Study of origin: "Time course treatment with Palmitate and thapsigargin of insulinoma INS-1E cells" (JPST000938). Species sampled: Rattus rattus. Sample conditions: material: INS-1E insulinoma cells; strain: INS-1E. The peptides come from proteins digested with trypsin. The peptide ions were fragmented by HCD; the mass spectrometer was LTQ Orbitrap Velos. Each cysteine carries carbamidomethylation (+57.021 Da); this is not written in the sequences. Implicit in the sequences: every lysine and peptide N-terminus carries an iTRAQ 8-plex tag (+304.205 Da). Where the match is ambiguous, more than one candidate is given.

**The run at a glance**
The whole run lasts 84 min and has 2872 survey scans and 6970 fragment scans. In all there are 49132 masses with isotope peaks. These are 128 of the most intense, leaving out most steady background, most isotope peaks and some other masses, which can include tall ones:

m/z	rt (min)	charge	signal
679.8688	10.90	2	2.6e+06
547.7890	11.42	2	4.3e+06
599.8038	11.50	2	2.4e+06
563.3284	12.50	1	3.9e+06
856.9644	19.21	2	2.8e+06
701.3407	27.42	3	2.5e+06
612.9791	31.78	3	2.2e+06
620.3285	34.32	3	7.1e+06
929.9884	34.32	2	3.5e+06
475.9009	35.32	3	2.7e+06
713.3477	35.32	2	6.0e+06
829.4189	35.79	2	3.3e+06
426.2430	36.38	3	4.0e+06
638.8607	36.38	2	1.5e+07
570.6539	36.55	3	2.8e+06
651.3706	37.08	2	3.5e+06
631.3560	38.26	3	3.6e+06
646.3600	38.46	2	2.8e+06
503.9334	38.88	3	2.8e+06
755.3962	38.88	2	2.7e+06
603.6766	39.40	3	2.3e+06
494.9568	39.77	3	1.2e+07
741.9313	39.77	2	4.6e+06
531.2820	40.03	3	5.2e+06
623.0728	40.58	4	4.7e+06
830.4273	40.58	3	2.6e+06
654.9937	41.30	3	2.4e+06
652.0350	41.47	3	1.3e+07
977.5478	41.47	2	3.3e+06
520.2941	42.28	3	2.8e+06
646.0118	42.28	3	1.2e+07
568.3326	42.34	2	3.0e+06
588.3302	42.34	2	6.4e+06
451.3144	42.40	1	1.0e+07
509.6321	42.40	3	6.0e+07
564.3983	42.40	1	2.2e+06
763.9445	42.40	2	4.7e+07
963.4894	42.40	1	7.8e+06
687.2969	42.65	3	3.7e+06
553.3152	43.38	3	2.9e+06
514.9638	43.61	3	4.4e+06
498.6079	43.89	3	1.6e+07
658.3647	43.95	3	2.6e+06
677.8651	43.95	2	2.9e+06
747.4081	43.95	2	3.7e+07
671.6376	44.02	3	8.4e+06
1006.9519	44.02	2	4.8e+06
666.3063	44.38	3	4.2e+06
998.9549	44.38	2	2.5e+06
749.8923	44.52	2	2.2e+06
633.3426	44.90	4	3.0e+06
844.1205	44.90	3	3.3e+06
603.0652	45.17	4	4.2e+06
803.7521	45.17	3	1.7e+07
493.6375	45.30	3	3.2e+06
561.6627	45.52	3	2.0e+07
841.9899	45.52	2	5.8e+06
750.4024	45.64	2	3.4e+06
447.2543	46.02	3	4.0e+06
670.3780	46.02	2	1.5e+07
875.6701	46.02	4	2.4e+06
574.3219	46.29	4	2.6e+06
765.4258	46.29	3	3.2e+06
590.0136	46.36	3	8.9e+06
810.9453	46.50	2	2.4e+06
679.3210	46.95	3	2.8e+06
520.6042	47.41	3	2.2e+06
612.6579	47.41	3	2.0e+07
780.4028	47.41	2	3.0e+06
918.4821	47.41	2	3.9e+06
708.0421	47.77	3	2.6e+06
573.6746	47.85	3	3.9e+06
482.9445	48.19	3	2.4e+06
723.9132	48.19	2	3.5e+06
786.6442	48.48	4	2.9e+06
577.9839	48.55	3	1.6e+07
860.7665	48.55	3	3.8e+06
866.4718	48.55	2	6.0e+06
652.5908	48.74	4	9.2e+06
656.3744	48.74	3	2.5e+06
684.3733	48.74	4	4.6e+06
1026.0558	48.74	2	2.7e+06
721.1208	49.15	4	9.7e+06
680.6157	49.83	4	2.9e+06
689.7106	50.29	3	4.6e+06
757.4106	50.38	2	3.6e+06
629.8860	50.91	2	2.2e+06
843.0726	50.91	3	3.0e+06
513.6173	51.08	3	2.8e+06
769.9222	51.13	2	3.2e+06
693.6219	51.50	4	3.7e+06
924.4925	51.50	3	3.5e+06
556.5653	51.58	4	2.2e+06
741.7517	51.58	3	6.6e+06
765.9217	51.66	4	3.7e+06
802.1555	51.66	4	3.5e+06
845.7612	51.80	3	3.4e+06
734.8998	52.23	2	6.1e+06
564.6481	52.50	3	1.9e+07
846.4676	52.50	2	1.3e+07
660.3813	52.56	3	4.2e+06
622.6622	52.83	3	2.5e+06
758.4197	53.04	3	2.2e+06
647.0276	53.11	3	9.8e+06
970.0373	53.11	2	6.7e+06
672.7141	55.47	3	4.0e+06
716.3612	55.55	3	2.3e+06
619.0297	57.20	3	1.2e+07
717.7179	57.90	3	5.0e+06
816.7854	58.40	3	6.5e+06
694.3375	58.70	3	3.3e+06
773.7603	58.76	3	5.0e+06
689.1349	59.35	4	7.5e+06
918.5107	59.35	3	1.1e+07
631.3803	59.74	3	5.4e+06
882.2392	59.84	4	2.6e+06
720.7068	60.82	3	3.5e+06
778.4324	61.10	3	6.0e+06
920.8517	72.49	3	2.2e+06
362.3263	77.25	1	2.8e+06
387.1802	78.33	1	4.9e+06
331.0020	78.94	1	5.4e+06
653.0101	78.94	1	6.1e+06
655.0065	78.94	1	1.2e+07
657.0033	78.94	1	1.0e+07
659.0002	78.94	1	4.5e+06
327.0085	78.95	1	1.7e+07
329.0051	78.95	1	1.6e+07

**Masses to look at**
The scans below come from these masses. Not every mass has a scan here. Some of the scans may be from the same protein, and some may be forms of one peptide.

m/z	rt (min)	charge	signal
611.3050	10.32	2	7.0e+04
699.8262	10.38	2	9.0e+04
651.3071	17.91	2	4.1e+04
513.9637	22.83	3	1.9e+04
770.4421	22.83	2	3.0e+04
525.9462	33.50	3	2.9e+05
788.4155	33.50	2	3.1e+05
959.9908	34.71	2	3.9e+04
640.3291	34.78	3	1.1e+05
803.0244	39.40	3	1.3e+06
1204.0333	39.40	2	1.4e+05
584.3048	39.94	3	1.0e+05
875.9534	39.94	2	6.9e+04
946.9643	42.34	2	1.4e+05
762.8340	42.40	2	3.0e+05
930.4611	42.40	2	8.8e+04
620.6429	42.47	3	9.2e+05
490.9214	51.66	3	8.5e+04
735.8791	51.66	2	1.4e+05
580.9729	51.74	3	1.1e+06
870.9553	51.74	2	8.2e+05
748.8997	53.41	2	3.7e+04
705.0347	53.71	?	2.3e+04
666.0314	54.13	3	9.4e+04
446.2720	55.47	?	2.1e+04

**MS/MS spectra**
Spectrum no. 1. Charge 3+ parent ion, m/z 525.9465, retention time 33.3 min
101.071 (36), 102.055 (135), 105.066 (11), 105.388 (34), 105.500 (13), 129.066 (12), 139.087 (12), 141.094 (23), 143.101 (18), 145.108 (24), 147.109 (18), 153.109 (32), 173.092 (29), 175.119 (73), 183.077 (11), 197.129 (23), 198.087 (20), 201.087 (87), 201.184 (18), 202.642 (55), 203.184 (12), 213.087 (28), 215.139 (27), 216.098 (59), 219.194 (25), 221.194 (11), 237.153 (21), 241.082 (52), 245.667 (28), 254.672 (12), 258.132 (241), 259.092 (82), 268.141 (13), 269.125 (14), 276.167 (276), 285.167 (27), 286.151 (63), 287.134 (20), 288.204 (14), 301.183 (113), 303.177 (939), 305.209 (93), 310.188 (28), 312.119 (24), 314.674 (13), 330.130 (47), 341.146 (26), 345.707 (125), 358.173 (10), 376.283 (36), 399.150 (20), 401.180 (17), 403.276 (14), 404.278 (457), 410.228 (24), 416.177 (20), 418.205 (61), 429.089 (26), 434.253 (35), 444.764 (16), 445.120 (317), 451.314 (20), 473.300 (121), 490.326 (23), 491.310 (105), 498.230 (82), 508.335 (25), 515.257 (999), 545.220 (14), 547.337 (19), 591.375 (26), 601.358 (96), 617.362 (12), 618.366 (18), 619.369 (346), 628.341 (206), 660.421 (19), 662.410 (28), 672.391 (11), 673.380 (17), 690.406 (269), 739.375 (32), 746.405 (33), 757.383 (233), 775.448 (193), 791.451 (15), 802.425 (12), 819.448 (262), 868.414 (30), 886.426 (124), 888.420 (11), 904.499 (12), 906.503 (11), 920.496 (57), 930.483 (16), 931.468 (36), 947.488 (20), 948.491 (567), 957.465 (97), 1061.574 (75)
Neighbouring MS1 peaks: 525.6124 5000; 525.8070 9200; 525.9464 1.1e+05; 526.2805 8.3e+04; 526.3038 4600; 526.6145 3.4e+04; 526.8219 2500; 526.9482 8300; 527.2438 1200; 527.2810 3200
Top candidate: VSQAEEIPDQR
Certainty: 99%
From: Calmodulin-regulated spectrin-associated protein 1 (Camsap1, D3Z8E6, Rattus norvegicus)
Marked peaks: {"515.26": "y4", "303.18": "y2", "948.49": "b6", "404.28": "b1", "619.37": "b3", "690.41": "b4", "819.45": "b5", "258.13": "y4++", "757.38": "y6", "628.34": "y5", "102.06": "immonium E", "886.43": "y7", "473.30": "b2-H2O", "491.31": "b2", "957.47": "y8", "601.36": "b3-H2O", "305.21": "whole tag", "201.09": "internal AE", "498.23": "y4-NH3", "259.09": "internal EE", "1061.57": "b7", "175.12": "y1", "286.15": "y2-NH3", "418.21": "y3", "216.10": "internal SQ", "920.50": "a6", "241.08": "internal EE-H2O", "330.13": "internal AEE", "101.07": "immonium Q", "376.28": "a1", "931.47": "b6-NH3", "739.38": "y6-H2O", "868.41": "y7-H2O", "173.09": "internal AE-CO", "662.41": "a4", "213.09": "internal PD", "285.17": "y2-H2O", "341.15": "internal PDQ", "591.38": "a3", "312.12": "internal AEE-H2O", "198.09": "internal SQ-H2O", "416.18": "internal SQAE", "287.13": "internal SQA", "673.38": "b4-NH3", "401.18": "y3-NH3", "930.48": "b6-H2O", "791.45": "a5", "269.13": "internal SQA-H2O", "314.67": "y5++", "802.43": "b5-NH3", "672.39": "b4-H2O", "183.08": "internal AE-H2O"}

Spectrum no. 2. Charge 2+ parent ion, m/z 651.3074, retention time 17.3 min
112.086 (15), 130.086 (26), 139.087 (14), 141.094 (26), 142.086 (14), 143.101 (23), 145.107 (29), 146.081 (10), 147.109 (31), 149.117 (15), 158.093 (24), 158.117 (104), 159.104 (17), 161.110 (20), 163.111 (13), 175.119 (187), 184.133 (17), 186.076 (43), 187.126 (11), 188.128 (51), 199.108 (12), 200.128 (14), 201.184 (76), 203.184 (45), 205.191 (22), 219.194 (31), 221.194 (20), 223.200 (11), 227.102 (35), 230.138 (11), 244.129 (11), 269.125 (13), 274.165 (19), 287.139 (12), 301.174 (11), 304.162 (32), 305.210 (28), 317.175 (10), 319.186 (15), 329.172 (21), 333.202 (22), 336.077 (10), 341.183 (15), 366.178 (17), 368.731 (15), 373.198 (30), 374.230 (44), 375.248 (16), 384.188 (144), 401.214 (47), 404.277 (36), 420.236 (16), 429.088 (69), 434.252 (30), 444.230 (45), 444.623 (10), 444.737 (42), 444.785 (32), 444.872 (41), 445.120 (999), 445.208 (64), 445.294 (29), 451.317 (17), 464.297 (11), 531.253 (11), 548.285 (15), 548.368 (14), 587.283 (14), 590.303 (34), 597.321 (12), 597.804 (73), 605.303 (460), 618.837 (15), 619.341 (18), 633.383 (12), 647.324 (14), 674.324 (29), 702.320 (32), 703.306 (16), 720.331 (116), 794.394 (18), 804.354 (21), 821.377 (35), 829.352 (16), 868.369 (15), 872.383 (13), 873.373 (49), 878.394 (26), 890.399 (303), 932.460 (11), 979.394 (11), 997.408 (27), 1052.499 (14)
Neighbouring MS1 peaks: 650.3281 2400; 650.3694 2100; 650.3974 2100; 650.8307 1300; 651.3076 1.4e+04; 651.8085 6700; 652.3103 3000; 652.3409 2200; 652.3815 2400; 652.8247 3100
Top candidate: no confident match

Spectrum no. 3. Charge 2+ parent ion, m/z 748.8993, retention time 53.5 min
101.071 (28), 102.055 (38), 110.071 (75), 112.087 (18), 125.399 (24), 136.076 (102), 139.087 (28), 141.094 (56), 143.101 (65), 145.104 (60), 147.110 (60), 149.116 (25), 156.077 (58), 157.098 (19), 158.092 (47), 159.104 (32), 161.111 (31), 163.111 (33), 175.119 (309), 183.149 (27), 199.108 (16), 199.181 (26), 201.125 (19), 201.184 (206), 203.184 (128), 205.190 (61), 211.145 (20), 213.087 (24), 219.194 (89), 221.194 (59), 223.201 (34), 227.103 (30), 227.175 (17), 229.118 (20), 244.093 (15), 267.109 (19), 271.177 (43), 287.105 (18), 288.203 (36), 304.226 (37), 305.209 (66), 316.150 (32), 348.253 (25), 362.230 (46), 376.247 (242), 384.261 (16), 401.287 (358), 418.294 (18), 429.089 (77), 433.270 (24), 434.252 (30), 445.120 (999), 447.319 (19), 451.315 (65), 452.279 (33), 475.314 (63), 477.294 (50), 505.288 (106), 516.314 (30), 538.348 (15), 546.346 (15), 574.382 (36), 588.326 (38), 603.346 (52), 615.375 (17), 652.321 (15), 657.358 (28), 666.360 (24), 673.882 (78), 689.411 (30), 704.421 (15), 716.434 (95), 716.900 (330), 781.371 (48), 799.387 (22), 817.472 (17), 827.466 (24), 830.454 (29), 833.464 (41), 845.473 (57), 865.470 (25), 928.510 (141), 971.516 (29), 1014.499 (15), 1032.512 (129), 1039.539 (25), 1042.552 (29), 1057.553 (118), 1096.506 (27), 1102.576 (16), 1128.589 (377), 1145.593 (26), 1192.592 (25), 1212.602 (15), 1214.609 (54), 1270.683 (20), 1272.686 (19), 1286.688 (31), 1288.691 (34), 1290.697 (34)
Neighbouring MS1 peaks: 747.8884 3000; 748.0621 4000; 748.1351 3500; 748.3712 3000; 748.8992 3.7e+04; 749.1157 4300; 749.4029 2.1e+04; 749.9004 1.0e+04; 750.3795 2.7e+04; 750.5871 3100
Top candidate: AEM[+15.9949]ELSDLIR
Certainty: 99%
From: Polycystin-2 (Pkd2, A6K5R6, Rattus norvegicus)
Marked peaks: {"401.29": "y3", "716.90": "precursor-CH4SO++", "175.12": "y1", "376.25": "b1", "928.51": "y8-CH4SO", "1032.51": "b7-CH4SO", "1057.55": "y9-CH4SO", "505.29": "b2", "716.43": "y6", "305.21": "whole tag", "845.47": "y7", "603.35": "y5", "477.29": "a2", "781.37": "b4", "158.09": "y1-NH3", "271.18": "y2-NH3", "588.33": "b3-CH4SO", "102.06": "immonium E", "288.20": "y2", "316.15": "internal LSD", "516.31": "y4", "830.45": "b5-CH4SO", "1096.51": "b7", "1145.59": "b8-CH4SO", "348.25": "a1", "827.47": "y7-H2O", "112.09": "immonium R-NH3", "384.26": "y3-NH3"}

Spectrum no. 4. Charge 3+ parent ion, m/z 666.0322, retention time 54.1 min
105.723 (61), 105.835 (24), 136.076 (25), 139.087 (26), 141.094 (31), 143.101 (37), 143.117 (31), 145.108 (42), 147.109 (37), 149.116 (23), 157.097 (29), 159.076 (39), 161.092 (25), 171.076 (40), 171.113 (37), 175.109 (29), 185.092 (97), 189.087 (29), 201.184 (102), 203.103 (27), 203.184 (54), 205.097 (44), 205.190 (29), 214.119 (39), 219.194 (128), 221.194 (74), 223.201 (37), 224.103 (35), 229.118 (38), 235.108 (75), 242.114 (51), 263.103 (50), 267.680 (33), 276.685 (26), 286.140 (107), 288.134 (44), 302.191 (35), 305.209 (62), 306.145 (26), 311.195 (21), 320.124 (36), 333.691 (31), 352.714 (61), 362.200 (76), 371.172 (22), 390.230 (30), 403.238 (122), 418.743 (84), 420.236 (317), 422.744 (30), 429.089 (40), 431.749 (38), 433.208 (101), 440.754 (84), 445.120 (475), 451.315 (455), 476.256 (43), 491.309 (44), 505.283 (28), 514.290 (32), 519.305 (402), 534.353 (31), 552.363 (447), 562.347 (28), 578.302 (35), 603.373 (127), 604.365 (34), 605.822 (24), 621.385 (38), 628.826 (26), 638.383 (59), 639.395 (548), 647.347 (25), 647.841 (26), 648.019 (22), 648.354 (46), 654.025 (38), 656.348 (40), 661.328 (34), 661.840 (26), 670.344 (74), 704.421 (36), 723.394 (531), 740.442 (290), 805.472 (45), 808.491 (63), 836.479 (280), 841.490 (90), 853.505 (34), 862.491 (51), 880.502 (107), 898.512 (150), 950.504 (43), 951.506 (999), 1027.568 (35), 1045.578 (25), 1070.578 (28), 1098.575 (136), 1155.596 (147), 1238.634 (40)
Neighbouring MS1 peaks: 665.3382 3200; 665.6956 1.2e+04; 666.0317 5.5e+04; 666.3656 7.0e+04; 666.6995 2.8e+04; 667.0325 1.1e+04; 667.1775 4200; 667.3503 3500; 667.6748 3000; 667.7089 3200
Top candidate: DVFGLDFGTTSTK
Certainty: 99%
From: Leucine zipper like post translational regulator 1 (Lztr1, A0ABZ3NNP9, Rattus norvegicus)
Marked peaks: {"951.51": "b6", "639.40": "y3", "723.39": "b4", "451.32": "y1", "552.36": "y2", "519.31": "b2", "420.24": "b1", "740.44": "y4", "836.48": "b5", "898.51": "y6", "1155.60": "b8", "1098.58": "b7", "880.50": "y6-H2O", "286.14": "internal GLD", "433.21": "internal FGLD", "185.09": "internal TT-H2O", "841.49": "y5", "440.75": "y6-H2O++", "235.11": "internal DF-CO", "808.49": "a5", "305.21": "whole tag", "638.38": "a3", "263.10": "internal DF", "205.10": "internal FG", "491.31": "a2", "288.13": "internal FGT-H2O", "171.08": "internal TS-H2O", "1238.63": "b9-H2O", "159.08": "internal GT", "621.39": "y3-H2O", "229.12": "internal LD", "171.11": "internal GL", "320.12": "internal DFG", "1027.57": "y7-H2O", "267.68": "y2-H2O++", "514.29": "y7-H2O++", "143.12": "internal GL-CO", "534.35": "y2-H2O", "189.09": "internal TS", "175.11": "internal TT-CO", "1070.58": "a7", "203.10": "internal TT", "306.15": "internal FGT", "276.69": "y2++", "161.09": "internal TS-CO", "1045.58": "y7", "311.20": "y3-H2O++"}

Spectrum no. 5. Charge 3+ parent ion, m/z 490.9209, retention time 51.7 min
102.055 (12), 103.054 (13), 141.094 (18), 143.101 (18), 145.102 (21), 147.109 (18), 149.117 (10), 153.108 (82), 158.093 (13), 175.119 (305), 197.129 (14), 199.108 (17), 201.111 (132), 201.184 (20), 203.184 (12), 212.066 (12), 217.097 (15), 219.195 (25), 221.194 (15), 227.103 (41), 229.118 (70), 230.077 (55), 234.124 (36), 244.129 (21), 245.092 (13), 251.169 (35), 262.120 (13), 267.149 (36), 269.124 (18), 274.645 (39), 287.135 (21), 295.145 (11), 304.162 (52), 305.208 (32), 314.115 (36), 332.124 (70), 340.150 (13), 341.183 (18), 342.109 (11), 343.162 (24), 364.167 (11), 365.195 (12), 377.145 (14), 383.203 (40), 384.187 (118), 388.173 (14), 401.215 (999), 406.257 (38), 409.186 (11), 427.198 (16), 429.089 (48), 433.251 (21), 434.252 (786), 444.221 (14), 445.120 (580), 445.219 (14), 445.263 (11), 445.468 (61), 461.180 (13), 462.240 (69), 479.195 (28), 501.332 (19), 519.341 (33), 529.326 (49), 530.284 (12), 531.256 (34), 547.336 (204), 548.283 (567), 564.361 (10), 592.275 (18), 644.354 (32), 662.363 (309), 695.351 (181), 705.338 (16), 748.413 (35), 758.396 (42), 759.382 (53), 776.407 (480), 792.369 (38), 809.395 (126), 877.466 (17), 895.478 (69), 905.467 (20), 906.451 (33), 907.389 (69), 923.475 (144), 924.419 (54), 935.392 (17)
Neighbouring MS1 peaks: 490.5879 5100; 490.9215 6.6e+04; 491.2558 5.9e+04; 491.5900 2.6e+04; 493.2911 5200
Top candidate: EIDNFFPER
Certainty: 99%
From: Protein phosphatase Slingshot homolog 3 (Ssh3, Q5XIS1, Rattus norvegicus)
Marked peaks: {"401.22": "y3", "434.25": "b1", "548.28": "y4", "776.41": "b4", "662.36": "b3", "175.12": "y1", "547.34": "b2", "695.35": "y5", "923.48": "b5", "201.11": "y3++", "809.40": "y6", "384.19": "y3-NH3", "229.12": "internal ID", "895.48": "a5", "907.39": "y7-NH3", "230.08": "internal DN", "924.42": "y7", "759.38": "b4-NH3", "304.16": "y2", "529.33": "b2-H2O", "758.40": "b4-H2O", "227.10": "internal PE", "383.20": "y3-H2O", "274.65": "y4++", "406.26": "a1", "792.37": "y6-NH3", "267.15": "internal FF-CO", "234.12": "internal NF-CO", "748.41": "a4", "531.26": "y4-NH3", "519.34": "a2", "906.45": "b5-NH3", "305.21": "whole tag", "644.35": "b3-H2O", "343.16": "internal IDN", "287.14": "y2-NH3", "905.47": "b5-H2O", "199.11": "internal PE-CO", "377.15": "internal DNF", "262.12": "internal NF", "158.09": "y1-NH3", "102.06": "immonium E", "409.19": "internal NFF", "295.15": "internal FF"}

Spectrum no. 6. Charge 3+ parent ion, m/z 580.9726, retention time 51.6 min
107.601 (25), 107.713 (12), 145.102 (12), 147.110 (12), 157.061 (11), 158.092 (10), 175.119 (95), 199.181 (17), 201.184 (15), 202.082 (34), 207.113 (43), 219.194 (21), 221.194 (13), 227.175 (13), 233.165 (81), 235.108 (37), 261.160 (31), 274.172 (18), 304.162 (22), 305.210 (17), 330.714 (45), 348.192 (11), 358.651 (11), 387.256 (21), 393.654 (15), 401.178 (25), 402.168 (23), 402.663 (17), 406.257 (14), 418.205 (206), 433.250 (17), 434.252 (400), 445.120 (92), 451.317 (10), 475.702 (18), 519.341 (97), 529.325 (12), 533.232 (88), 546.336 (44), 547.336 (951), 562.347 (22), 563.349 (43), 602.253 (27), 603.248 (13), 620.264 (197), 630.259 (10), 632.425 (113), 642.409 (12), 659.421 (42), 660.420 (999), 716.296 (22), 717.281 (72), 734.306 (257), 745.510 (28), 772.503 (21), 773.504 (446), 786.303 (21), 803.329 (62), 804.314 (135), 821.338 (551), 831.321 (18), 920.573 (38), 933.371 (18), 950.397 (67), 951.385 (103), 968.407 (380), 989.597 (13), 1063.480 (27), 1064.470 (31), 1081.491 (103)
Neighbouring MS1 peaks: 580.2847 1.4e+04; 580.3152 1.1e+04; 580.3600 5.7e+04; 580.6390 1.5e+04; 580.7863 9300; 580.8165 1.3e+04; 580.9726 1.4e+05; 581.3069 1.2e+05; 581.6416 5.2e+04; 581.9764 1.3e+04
Top candidate: ELILFSNSDNER
Certainty: 99%
From: DNA topoisomerase 2 (Top2b, A0A8I5Y7L4, Rattus norvegicus)
Marked peaks: {"660.42": "b3", "547.34": "b2", "821.34": "y7", "773.50": "b4", "434.25": "b1", "968.41": "y8", "734.31": "y6", "418.21": "y3", "620.26": "y5", "804.31": "y7-NH3", "632.43": "a3", "1081.49": "y9", "951.39": "y8-NH3", "519.34": "a2", "175.12": "y1", "533.23": "y4", "233.17": "internal LF-CO", "717.28": "y6-NH3", "950.40": "y8-H2O", "803.33": "y7-H2O", "207.11": "internal FS-CO", "920.57": "b5", "235.11": "internal FS", "202.08": "internal SN", "1064.47": "y9-NH3", "261.16": "internal LF", "745.51": "a4", "602.25": "y5-H2O", "1063.48": "y9-H2O", "401.18": "y3-NH3", "402.17": "y7-H2O++", "304.16": "y2", "716.30": "y6-H2O", "475.70": "y8-H2O++", "199.18": "internal LI-CO", "305.21": "whole tag", "402.66": "y7-NH3++", "406.26": "a1", "989.60": "b6-H2O", "227.18": "internal LI", "603.25": "y5-H2O isotope", "529.33": "b2-H2O", "642.41": "b3-H2O", "348.19": "internal LFS", "358.65": "y6-H2O++", "158.09": "y1-NH3"}

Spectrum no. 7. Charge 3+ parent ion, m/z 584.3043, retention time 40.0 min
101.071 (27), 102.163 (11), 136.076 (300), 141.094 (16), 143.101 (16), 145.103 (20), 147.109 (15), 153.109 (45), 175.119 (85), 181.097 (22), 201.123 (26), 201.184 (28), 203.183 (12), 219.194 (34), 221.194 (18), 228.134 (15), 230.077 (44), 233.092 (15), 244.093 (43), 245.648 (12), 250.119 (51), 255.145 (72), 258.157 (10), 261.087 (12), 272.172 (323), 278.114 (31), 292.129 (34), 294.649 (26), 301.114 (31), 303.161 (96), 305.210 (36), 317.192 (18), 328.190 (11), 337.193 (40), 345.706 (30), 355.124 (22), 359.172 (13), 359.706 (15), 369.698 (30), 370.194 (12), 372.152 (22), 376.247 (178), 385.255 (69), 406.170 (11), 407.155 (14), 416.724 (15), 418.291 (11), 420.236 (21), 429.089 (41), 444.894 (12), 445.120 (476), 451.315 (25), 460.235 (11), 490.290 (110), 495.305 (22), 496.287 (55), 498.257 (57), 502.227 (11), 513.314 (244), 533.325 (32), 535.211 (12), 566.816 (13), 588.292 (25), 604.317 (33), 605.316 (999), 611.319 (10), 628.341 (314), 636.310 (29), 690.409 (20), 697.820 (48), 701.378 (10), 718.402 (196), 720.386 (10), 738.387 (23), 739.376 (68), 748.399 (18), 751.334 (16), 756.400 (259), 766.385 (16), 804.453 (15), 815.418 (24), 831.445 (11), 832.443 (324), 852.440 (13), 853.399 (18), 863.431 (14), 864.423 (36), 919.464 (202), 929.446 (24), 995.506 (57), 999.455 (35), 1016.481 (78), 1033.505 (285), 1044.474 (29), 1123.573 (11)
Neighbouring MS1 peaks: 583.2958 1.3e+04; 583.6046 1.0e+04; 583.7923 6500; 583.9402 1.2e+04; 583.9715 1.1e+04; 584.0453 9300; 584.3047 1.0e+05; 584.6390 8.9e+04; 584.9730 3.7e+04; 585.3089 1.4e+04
Top candidate: ANDINYQDQIPR
Certainty: 99%
From: Protein fem-1 homolog B (Fem1b, P0C6P7, Rattus norvegicus)
Marked peaks: {"605.32": "b3", "832.44": "b5", "272.17": "y2", "628.34": "y5", "136.08": "immonium Y", "1033.51": "y8", "756.40": "y6", "513.31": "y4", "919.46": "y7", "718.40": "b4", "376.25": "b1", "490.29": "b2", "175.12": "y1", "1016.48": "y8-NH3", "255.15": "y2-NH3", "385.26": "y3", "739.38": "y6-NH3", "995.51": "b6", "496.29": "y4-NH3", "250.12": "internal NY-CO", "230.08": "internal ND", "244.09": "internal QD", "305.21": "whole tag", "292.13": "internal YQ", "278.11": "internal NY", "369.70": "y6-H2O++", "101.07": "immonium Q", "588.29": "b3-NH3", "815.42": "b5-NH3", "738.39": "y6-H2O", "495.31": "y4-H2O", "372.15": "internal QDQ", "690.41": "a4", "228.13": "internal IN", "804.45": "a5", "407.16": "internal YQD", "535.21": "internal YQDQ", "370.19": "y6-NH3++", "460.24": "y7++", "406.17": "internal NYQ", "1123.57": "b7", "701.38": "b4-NH3", "611.32": "y5-NH3"}

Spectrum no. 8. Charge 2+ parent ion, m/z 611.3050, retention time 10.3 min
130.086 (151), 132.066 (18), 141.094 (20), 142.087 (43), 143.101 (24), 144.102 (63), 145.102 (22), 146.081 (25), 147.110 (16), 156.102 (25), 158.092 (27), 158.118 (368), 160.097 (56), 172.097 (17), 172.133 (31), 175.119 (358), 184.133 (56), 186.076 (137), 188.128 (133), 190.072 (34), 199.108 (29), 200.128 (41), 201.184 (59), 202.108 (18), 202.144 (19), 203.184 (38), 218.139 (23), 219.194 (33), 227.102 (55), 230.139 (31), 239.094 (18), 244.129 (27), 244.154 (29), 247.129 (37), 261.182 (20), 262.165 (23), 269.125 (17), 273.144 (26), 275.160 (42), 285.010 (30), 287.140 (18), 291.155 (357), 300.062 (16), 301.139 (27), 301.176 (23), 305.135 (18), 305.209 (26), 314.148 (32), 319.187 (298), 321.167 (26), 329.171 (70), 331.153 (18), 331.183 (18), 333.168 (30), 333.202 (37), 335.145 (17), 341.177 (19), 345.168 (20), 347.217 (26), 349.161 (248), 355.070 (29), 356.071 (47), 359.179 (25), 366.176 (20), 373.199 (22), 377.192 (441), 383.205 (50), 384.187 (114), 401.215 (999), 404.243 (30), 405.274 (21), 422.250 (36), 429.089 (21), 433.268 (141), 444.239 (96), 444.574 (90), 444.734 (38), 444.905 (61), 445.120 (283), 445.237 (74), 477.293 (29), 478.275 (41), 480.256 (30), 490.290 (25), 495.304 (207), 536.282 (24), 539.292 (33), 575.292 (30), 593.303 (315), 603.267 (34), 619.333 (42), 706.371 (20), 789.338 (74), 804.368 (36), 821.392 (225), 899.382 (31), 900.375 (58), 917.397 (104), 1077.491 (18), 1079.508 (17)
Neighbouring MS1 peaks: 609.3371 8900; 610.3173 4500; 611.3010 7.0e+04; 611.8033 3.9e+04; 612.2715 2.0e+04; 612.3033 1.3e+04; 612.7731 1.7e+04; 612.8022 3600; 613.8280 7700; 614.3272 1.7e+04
Top candidate: QGESDPER
Certainty: 99%
From: Cullin-3 (Cul3, B5DF89, Rattus norvegicus)
Marked peaks: {"401.22": "y3", "175.12": "y1", "821.39": "b5", "433.27": "b1", "384.19": "y3-NH3", "789.34": "y7", "383.21": "y3-H2O", "619.33": "b3", "804.37": "b5-NH3", "603.27": "y5", "158.09": "y1-NH3", "305.21": "whole tag", "490.29": "b2", "405.27": "a1", "706.37": "b4", "287.14": "y2-NH3"}

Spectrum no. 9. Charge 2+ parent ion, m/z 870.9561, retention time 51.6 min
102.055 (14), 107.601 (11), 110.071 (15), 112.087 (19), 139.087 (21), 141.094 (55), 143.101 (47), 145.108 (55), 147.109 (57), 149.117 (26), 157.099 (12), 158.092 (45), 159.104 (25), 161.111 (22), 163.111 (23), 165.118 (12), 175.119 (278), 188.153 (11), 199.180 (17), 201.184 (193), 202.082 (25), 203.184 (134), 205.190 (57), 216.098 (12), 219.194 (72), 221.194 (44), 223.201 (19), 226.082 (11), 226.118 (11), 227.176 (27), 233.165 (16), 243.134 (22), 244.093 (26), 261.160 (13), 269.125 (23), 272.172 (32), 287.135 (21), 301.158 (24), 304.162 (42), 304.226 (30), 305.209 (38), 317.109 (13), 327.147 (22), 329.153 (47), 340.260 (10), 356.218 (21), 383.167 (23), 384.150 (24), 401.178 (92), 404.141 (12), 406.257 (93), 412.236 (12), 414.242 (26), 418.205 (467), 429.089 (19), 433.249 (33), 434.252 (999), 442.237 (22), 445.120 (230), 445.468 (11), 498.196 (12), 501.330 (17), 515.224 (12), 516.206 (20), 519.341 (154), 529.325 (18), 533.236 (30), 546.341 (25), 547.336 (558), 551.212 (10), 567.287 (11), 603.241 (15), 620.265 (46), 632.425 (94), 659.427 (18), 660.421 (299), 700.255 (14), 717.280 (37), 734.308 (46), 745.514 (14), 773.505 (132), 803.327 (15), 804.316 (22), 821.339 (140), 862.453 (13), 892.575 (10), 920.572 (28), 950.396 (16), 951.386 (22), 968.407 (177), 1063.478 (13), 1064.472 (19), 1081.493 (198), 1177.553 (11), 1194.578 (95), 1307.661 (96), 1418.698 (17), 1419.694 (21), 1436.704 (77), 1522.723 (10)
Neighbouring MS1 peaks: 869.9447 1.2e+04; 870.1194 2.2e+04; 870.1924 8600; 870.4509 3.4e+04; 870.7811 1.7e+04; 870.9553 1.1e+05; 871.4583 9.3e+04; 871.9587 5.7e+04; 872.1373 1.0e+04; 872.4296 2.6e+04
The same neutral mass as scan 6, at another charge and at about the same time. Shared peaks include that scan's y2, y3, y4, y5, y6, y7, y8 and y9.
Top candidate: ELILFSNSDNER
Certainty: 99%
From: DNA topoisomerase 2 (Top2b, A0A8I5Y7L4, Rattus norvegicus)
Marked peaks: {"434.25": "b1", "547.34": "b2", "418.21": "y3", "660.42": "b3", "175.12": "y1", "1081.49": "y9", "968.41": "y8", "519.34": "a2", "821.34": "y7", "773.51": "b4", "1307.66": "y11", "1194.58": "y10", "632.43": "a3", "406.26": "a1", "401.18": "y3-NH3", "620.27": "y5", "734.31": "y6", "158.09": "y1-NH3", "304.16": "y2", "305.21": "whole tag", "717.28": "y6-NH3", "533.24": "y4", "920.57": "b5", "227.18": "internal LI", "244.09": "internal NE", "202.08": "internal SN", "804.32": "y7-NH3", "951.39": "y8-NH3", "287.14": "y2-NH3", "516.21": "y4-NH3", "1064.47": "y9-NH3", "112.09": "immonium R-NH3", "529.33": "b2-H2O", "199.18": "internal LI-CO", "950.40": "y8-H2O", "233.17": "internal LF-CO", "603.24": "y5-NH3", "803.33": "y7-H2O", "102.06": "immonium E", "745.51": "a4", "317.11": "internal NSD", "1063.48": "y9-H2O", "862.45": "precursor-NH3++", "261.16": "internal LF", "515.22": "y4-H2O", "216.10": "internal NE-CO", "404.14": "internal SNSD", "226.08": "internal NE-H2O", "1177.55": "y10-NH3", "340.26": "internal LIL", "892.58": "a5"}

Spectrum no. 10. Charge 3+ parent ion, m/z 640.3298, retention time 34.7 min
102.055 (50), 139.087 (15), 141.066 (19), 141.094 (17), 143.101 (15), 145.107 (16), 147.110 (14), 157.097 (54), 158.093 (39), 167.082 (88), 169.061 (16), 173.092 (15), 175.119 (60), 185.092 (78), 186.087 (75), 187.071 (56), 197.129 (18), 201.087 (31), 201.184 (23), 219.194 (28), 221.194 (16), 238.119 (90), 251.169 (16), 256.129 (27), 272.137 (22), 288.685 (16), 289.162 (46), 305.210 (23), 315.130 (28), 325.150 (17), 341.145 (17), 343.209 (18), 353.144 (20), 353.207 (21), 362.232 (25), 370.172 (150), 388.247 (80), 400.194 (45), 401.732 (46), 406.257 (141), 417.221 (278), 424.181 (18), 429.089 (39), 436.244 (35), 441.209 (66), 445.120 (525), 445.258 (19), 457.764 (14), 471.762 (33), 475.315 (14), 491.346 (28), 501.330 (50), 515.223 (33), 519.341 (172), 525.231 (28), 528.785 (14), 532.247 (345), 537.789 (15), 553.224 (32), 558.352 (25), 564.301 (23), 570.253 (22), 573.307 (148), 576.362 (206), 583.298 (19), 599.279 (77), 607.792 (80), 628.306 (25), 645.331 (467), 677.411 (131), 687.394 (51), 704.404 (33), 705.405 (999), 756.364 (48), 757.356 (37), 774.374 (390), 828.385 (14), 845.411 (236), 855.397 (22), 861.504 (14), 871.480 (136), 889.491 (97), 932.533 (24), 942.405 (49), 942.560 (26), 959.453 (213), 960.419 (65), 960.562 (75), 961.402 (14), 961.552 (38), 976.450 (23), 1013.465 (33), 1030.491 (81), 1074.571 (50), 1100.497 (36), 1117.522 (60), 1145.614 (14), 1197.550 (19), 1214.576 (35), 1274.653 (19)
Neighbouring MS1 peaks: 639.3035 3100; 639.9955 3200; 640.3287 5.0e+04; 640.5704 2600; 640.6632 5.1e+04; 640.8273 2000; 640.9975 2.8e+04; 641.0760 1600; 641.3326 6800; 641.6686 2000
Top candidate: TLGEPSANAEIDQNR
Certainty: 99%
From: Telomere-associated protein RIF1 (Rif1, A0A8I6AHX2, Rattus norvegicus)
Marked peaks: {"705.41": "b4", "645.33": "y5", "774.37": "y6", "532.25": "y4", "417.22": "y3", "845.41": "y7", "959.45": "y8", "576.36": "b3", "519.34": "b2", "370.17": "internal PSAN", "406.26": "b1", "871.48": "b6-H2O", "677.41": "a4", "889.49": "b6", "238.12": "internal PSA-H2O", "167.08": "internal PS-H2O", "1030.49": "y9", "607.79": "y11++", "185.09": "internal PS", "599.28": "y11-NH3++", "186.09": "internal AN", "441.21": "internal PSANA", "175.12": "y1", "1117.52": "y10", "187.07": "internal GE", "157.10": "internal PS-CO", "687.39": "b4-H2O", "102.06": "immonium E", "501.33": "b2-H2O", "1074.57": "b8", "756.36": "y6-H2O", "289.16": "y2", "400.19": "y3-NH3", "158.09": "y1-NH3", "757.36": "y6-H2O isotope", "1100.50": "y10-NH3", "1214.58": "y11", "515.22": "y4-NH3", "1013.47": "y9-NH3", "201.09": "internal AE", "315.13": "internal NAE", "491.35": "a2", "256.13": "internal PSA", "558.35": "b3-H2O", "628.31": "y5-NH3", "305.21": "whole tag", "570.25": "internal PSANAE", "272.14": "y2-NH3", "1197.55": "y11-NH3", "1274.65": "b10", "169.06": "internal GE-H2O", "173.09": "internal AE-CO", "861.50": "a6", "1145.61": "b9", "828.39": "y7-NH3"}

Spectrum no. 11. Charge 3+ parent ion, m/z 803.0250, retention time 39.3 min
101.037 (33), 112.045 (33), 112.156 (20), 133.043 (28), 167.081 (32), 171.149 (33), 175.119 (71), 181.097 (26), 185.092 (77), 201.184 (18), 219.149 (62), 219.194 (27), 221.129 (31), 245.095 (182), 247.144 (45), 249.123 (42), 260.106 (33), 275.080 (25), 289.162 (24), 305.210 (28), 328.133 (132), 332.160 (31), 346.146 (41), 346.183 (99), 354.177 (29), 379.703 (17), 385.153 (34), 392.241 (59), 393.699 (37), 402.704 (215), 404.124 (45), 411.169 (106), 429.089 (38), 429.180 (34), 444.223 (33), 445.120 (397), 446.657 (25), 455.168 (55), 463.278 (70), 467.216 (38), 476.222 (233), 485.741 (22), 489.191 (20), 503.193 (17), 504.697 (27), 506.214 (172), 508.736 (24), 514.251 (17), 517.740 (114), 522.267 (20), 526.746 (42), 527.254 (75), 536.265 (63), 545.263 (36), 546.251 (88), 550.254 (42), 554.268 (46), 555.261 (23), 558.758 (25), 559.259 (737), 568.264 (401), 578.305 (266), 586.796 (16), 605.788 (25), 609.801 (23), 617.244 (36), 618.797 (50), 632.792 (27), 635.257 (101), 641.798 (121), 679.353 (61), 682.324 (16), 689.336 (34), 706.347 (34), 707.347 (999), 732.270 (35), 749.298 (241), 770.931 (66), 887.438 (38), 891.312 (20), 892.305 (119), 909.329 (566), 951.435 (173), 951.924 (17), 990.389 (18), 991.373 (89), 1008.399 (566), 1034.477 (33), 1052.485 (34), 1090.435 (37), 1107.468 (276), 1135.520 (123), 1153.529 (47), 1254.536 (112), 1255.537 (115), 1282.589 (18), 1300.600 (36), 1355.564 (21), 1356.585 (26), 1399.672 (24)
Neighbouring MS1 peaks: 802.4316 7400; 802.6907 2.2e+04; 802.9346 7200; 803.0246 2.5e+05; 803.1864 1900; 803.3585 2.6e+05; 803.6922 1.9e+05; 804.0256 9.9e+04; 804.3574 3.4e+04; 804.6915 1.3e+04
Top candidate: SADEPM[+15.9949]TTFVVCNECGNR
Certainty: 99%
From: Transcription elongation factor A protein 1 (Tcea1, Q4KLL0, Rattus norvegicus)
Marked peaks: {"707.35": "b4", "1008.40": "y8", "909.33": "y7", "1107.47": "y9", "578.31": "b3", "749.30": "y6", "245.10": "y4-NH3++", "951.44": "b6", "506.21": "y4", "328.13": "internal PM[+15.9949]T-H2O", "1135.52": "b8-H2O", "892.31": "y7-NH3", "1255.54": "y10 isotope", "1254.54": "y10", "635.26": "y5", "346.18": "y3", "991.37": "y8-NH3", "175.12": "y1", "463.28": "b2", "219.15": "internal FV-CO", "679.35": "a4", "392.24": "b1", "455.17": "y7++", "1153.53": "b8", "404.12": "internal CNE", "247.14": "internal FV", "249.12": "internal TF", "346.15": "internal PM[+15.9949]T", "887.44": "b6-CH4SO", "1090.44": "y9-NH3", "617.24": "y5-H2O", "1300.60": "b9", "732.27": "y6-NH3", "689.34": "b4-H2O", "1052.49": "b7", "1034.48": "b7-H2O", "260.11": "internal VC", "221.13": "internal TF-CO", "133.04": "immonium C(cam)", "305.21": "whole tag", "504.70": "y8++", "1356.59": "y11 isotope", "446.66": "y7-NH3++", "275.08": "internal CN", "289.16": "y2", "1399.67": "b10", "1355.56": "y11", "891.31": "y7-H2O", "489.19": "y4-NH3", "990.39": "y8-H2O", "1282.59": "b9-H2O", "503.19": "internal VCNE"}

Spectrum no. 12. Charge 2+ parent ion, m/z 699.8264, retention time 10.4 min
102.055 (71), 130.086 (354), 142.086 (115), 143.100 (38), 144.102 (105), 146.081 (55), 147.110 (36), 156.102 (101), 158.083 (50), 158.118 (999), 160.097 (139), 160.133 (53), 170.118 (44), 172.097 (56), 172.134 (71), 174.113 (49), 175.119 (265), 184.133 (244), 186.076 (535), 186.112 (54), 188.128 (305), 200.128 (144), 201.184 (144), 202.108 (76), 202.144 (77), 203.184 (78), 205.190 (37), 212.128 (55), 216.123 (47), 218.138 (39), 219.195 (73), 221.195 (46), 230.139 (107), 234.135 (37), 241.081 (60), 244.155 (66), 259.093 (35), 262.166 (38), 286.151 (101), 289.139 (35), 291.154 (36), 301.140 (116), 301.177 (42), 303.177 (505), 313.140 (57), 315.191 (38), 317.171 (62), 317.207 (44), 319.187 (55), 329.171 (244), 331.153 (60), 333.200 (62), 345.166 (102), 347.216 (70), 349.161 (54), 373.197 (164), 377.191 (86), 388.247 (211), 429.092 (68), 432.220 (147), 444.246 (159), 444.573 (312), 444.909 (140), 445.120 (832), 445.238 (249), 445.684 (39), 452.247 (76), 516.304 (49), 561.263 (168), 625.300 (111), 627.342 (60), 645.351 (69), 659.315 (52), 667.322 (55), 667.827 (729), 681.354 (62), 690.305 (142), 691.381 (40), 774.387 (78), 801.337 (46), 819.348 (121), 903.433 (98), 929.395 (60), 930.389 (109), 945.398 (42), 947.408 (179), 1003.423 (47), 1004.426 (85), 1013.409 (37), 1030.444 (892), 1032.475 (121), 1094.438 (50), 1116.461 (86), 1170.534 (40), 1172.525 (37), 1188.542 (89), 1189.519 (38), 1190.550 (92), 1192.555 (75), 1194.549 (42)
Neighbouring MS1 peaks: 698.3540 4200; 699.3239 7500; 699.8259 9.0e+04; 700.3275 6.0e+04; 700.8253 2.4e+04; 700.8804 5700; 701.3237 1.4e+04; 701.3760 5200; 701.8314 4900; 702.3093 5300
Top candidate: M[+15.9949]QEEEEQR
Certainty: 99%
From: Espin (Espn, Q63618, Rattus norvegicus)
Marked peaks: {"667.83": "precursor-CH4SO++", "303.18": "y2", "175.12": "y1", "947.41": "y7", "561.26": "y4", "432.22": "y3", "690.31": "y5", "819.35": "y6", "1032.48": "b6-CH4SO", "286.15": "y2-NH3", "903.43": "b5-CH4SO", "774.39": "b4-CH4SO", "452.25": "b1", "102.06": "immonium E", "645.35": "b3-CH4SO", "681.35": "a3", "929.40": "y7-H2O", "516.30": "b2-CH4SO", "801.34": "y6-H2O"}

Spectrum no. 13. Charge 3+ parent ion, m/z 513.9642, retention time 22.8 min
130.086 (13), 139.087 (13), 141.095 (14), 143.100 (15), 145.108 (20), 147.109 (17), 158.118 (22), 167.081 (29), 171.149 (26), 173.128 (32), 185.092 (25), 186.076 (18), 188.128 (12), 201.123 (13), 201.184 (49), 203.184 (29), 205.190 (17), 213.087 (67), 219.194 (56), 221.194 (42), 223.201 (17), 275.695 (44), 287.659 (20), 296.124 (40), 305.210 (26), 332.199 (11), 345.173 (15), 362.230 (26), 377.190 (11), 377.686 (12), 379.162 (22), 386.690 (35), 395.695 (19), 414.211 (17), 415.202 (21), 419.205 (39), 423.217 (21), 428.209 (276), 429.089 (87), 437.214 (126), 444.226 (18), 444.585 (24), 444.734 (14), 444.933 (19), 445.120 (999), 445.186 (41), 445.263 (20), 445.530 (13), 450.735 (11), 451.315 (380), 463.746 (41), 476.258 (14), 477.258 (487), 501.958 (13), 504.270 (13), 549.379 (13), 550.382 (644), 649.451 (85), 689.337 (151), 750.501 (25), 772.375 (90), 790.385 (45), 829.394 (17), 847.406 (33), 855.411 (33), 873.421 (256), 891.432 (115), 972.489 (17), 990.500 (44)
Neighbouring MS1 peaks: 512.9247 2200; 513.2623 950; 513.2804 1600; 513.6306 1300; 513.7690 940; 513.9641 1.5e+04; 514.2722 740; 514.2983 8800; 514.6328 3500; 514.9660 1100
Top candidate: GDPDTTVVK
Certainty: 99%
From: DNA topoisomerase 2 (Top2b, A0A8I5Y7L4, Rattus norvegicus)
Marked peaks: {"550.38": "y2", "477.26": "b2", "451.32": "y1", "873.42": "b6-H2O", "689.34": "b4", "891.43": "b6", "772.38": "b5-H2O", "649.45": "y3", "213.09": "internal DP", "790.39": "b5", "990.50": "b7", "275.70": "y2++", "173.13": "internal TV-CO", "362.23": "b1", "305.21": "whole tag", "185.09": "internal DP-CO", "750.50": "y4", "972.49": "b7-H2O", "201.12": "internal TV"}

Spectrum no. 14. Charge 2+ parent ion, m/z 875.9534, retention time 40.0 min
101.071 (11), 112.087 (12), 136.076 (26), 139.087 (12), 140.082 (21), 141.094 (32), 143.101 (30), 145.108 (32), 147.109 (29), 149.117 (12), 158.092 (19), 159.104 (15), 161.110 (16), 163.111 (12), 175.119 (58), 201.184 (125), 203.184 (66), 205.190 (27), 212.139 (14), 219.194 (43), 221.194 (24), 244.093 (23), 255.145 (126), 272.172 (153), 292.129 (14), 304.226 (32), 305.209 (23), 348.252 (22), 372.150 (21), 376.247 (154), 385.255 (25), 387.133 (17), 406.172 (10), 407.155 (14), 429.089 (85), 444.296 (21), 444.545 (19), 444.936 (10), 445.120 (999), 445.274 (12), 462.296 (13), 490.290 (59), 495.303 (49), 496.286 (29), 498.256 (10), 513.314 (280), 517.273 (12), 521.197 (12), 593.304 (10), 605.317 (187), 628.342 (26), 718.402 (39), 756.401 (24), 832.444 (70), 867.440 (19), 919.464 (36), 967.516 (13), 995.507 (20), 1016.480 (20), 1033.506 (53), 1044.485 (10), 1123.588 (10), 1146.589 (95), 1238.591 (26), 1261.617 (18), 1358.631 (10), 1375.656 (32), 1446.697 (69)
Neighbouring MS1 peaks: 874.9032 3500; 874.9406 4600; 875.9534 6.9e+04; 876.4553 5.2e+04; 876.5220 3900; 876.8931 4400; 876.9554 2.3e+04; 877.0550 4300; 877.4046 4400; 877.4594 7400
The same neutral mass as scan 7, in a different charge state and at about the same time. Recurring here: scan 7's y1, y2, y3, y4, y5, y6, y7 and y8.
Top candidate: ANDINYQDQIPR
Certainty: 99%
From: Protein fem-1 homolog B (Fem1b, P0C6P7, Rattus norvegicus)
Marked peaks: {"513.31": "y4", "605.32": "b3", "376.25": "b1", "272.17": "y2", "255.15": "y2-NH3", "1146.59": "y9", "832.44": "b5", "490.29": "b2", "175.12": "y1", "1033.51": "y8", "495.30": "y4-H2O", "718.40": "b4", "919.46": "y7", "1375.66": "y11", "496.29": "y4-NH3", "1238.59": "b8", "136.08": "immonium Y", "628.34": "y5", "385.26": "y3", "756.40": "y6", "305.21": "whole tag", "244.09": "internal QD", "348.25": "a1", "372.15": "internal QDQ", "995.51": "b6", "1016.48": "y8-NH3", "867.44": "precursor-NH3++", "158.09": "y1-NH3", "1261.62": "y10", "292.13": "internal YQ", "407.16": "internal YQD", "462.30": "a2", "967.52": "a6", "521.20": "internal NYQD", "112.09": "immonium R-NH3", "101.07": "immonium Q", "406.17": "internal NYQ", "1358.63": "y11-NH3"}

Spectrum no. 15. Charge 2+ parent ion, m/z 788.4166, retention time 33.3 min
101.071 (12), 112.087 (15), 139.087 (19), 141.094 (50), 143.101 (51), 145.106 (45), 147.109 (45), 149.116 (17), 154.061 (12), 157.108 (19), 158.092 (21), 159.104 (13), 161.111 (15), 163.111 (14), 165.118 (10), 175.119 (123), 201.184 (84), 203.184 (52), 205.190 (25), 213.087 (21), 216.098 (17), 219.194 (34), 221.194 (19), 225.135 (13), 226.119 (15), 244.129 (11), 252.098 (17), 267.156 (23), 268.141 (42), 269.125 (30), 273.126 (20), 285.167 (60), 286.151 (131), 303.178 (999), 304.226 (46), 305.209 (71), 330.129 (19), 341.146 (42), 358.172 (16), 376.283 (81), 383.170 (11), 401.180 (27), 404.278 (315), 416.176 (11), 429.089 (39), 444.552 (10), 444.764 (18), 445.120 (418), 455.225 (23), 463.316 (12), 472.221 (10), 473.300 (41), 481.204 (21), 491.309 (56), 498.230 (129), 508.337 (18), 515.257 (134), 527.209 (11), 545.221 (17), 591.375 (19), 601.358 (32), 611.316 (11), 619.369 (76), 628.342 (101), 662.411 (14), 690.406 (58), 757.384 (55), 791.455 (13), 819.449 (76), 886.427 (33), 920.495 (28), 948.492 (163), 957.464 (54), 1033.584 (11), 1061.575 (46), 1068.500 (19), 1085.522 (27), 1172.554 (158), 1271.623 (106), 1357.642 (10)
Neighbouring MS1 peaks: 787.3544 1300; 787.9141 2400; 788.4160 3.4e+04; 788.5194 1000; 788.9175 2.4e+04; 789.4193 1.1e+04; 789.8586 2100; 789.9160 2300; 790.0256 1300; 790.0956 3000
The same neutral mass as scan 1, at another charge and at about the same time. The peaks in common include that scan's b7, y1, y2, y4, y5, y6, y7 and y8.
Top candidate: VSQAEEIPDQR
Certainty: 99%
From: Calmodulin-regulated spectrin-associated protein 1 (Camsap1, D3Z8E6, Rattus norvegicus)
Marked peaks: {"303.18": "y2", "404.28": "b1", "948.49": "b6", "1172.55": "y10", "515.26": "y4", "286.15": "y2-NH3", "498.23": "y4-NH3", "175.12": "y1", "628.34": "y5", "376.28": "a1", "619.37": "b3", "819.45": "b5", "305.21": "whole tag", "285.17": "y2-H2O", "690.41": "b4", "491.31": "b2", "757.38": "y6", "957.46": "y8", "1061.58": "b7", "341.15": "internal PDQ", "473.30": "b2-H2O", "886.43": "y7", "601.36": "b3-H2O", "920.50": "a6", "401.18": "y3-NH3", "1085.52": "y9", "213.09": "internal PD", "158.09": "y1-NH3", "330.13": "internal AEE", "1068.50": "y9-NH3", "157.11": "y1-H2O", "591.38": "a3", "216.10": "internal SQ", "112.09": "immonium R-NH3", "662.41": "a4", "791.46": "a5", "101.07": "immonium Q", "463.32": "a2", "1033.58": "a7", "611.32": "y5-NH3", "416.18": "internal SQAE"}

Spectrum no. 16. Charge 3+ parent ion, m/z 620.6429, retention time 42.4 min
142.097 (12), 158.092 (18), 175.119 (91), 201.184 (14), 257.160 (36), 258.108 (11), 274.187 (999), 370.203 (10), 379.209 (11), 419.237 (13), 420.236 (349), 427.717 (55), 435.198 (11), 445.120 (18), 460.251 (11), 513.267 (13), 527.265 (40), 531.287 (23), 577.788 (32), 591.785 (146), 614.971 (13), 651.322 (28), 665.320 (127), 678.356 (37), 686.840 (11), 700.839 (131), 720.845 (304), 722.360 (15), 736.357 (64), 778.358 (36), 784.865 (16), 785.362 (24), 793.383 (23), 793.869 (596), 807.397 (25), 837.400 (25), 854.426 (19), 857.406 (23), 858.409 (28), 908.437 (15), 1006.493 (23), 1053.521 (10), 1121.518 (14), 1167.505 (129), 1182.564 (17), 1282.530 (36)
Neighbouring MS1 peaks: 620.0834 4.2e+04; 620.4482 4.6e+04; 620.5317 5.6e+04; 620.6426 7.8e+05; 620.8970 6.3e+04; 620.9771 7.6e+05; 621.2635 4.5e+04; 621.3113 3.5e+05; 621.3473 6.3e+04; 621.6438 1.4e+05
Top candidate: DYRDAQEFAADVR
Certainty: 99%
From: Bromodomain-containing protein 2 (Brd2, Q6MGA9, Rattus norvegicus)
Marked peaks: {"274.19": "y2", "793.87": "b11++", "420.24": "b1", "720.85": "y12++", "591.79": "b7++", "700.84": "b9++", "665.32": "b8++", "175.12": "y1", "736.36": "b10++", "427.72": "b4++", "527.27": "b6++", "678.36": "y6", "257.16": "y2-NH3", "807.40": "y7", "837.40": "b4-NH3", "785.36": "b11-NH3++", "1006.49": "y9", "531.29": "y5", "854.43": "b4", "158.09": "y1-NH3", "1182.56": "b7", "784.87": "b11-H2O++", "908.44": "b5-NH3", "1121.52": "y10", "614.97": "precursor-NH3+++", "258.11": "internal QE", "435.20": "internal YRD", "460.25": "y4", "1053.52": "b6", "370.20": "b3++"}

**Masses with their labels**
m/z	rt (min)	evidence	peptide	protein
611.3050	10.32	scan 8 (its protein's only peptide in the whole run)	QGESDPER	Cul3 (rests on one peptide)
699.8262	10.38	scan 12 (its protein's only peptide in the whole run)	M[+15.9949]QEEEEQR	Espn (rests on one peptide)
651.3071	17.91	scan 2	unassigned	-
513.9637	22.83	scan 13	GDPDTTVVK	Top2b
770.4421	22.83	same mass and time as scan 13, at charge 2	GDPDTTVVK	Top2b
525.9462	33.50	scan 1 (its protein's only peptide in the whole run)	VSQAEEIPDQR	Camsap1 (rests on one peptide)
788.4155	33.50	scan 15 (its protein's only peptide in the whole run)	VSQAEEIPDQR	Camsap1 (rests on one peptide)
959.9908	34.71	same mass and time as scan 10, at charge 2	TLGEPSANAEIDQNR	Rif1
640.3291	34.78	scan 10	TLGEPSANAEIDQNR	Rif1
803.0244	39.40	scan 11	SADEPM[+15.9949]TTFVVCNECGNR	Tcea1
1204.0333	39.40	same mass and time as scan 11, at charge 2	SADEPM[+15.9949]TTFVVCNECGNR	Tcea1
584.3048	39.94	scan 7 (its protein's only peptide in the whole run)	ANDINYQDQIPR	Fem1b (rests on one peptide)
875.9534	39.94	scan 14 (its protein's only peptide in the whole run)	ANDINYQDQIPR	Fem1b (rests on one peptide)
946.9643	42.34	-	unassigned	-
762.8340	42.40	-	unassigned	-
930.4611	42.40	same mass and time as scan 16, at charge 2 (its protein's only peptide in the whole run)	DYRDAQEFAADVR	Brd2 (rests on one peptide)
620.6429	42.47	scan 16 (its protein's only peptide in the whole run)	DYRDAQEFAADVR	Brd2 (rests on one peptide)
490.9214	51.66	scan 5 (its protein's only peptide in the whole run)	EIDNFFPER	Ssh3 (rests on one peptide)
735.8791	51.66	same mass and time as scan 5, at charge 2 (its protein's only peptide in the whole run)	EIDNFFPER	Ssh3 (rests on one peptide)
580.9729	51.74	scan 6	ELILFSNSDNER	Top2b
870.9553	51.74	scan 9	ELILFSNSDNER	Top2b
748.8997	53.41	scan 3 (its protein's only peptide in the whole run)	AEM[+15.9949]ELSDLIR	Pkd2 (rests on one peptide)
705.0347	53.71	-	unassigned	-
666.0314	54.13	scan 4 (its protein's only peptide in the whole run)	DVFGLDFGTTSTK	Lztr1 (rests on one peptide)
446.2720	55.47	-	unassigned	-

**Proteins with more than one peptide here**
- Scans 6, 9 and 13: 2 peptides of DNA topoisomerase 2 (Top2b, A0A8I5Y7L4, Rattus norvegicus). These scans cover residues 711-722 and 1251-1259 of its 1614 residues.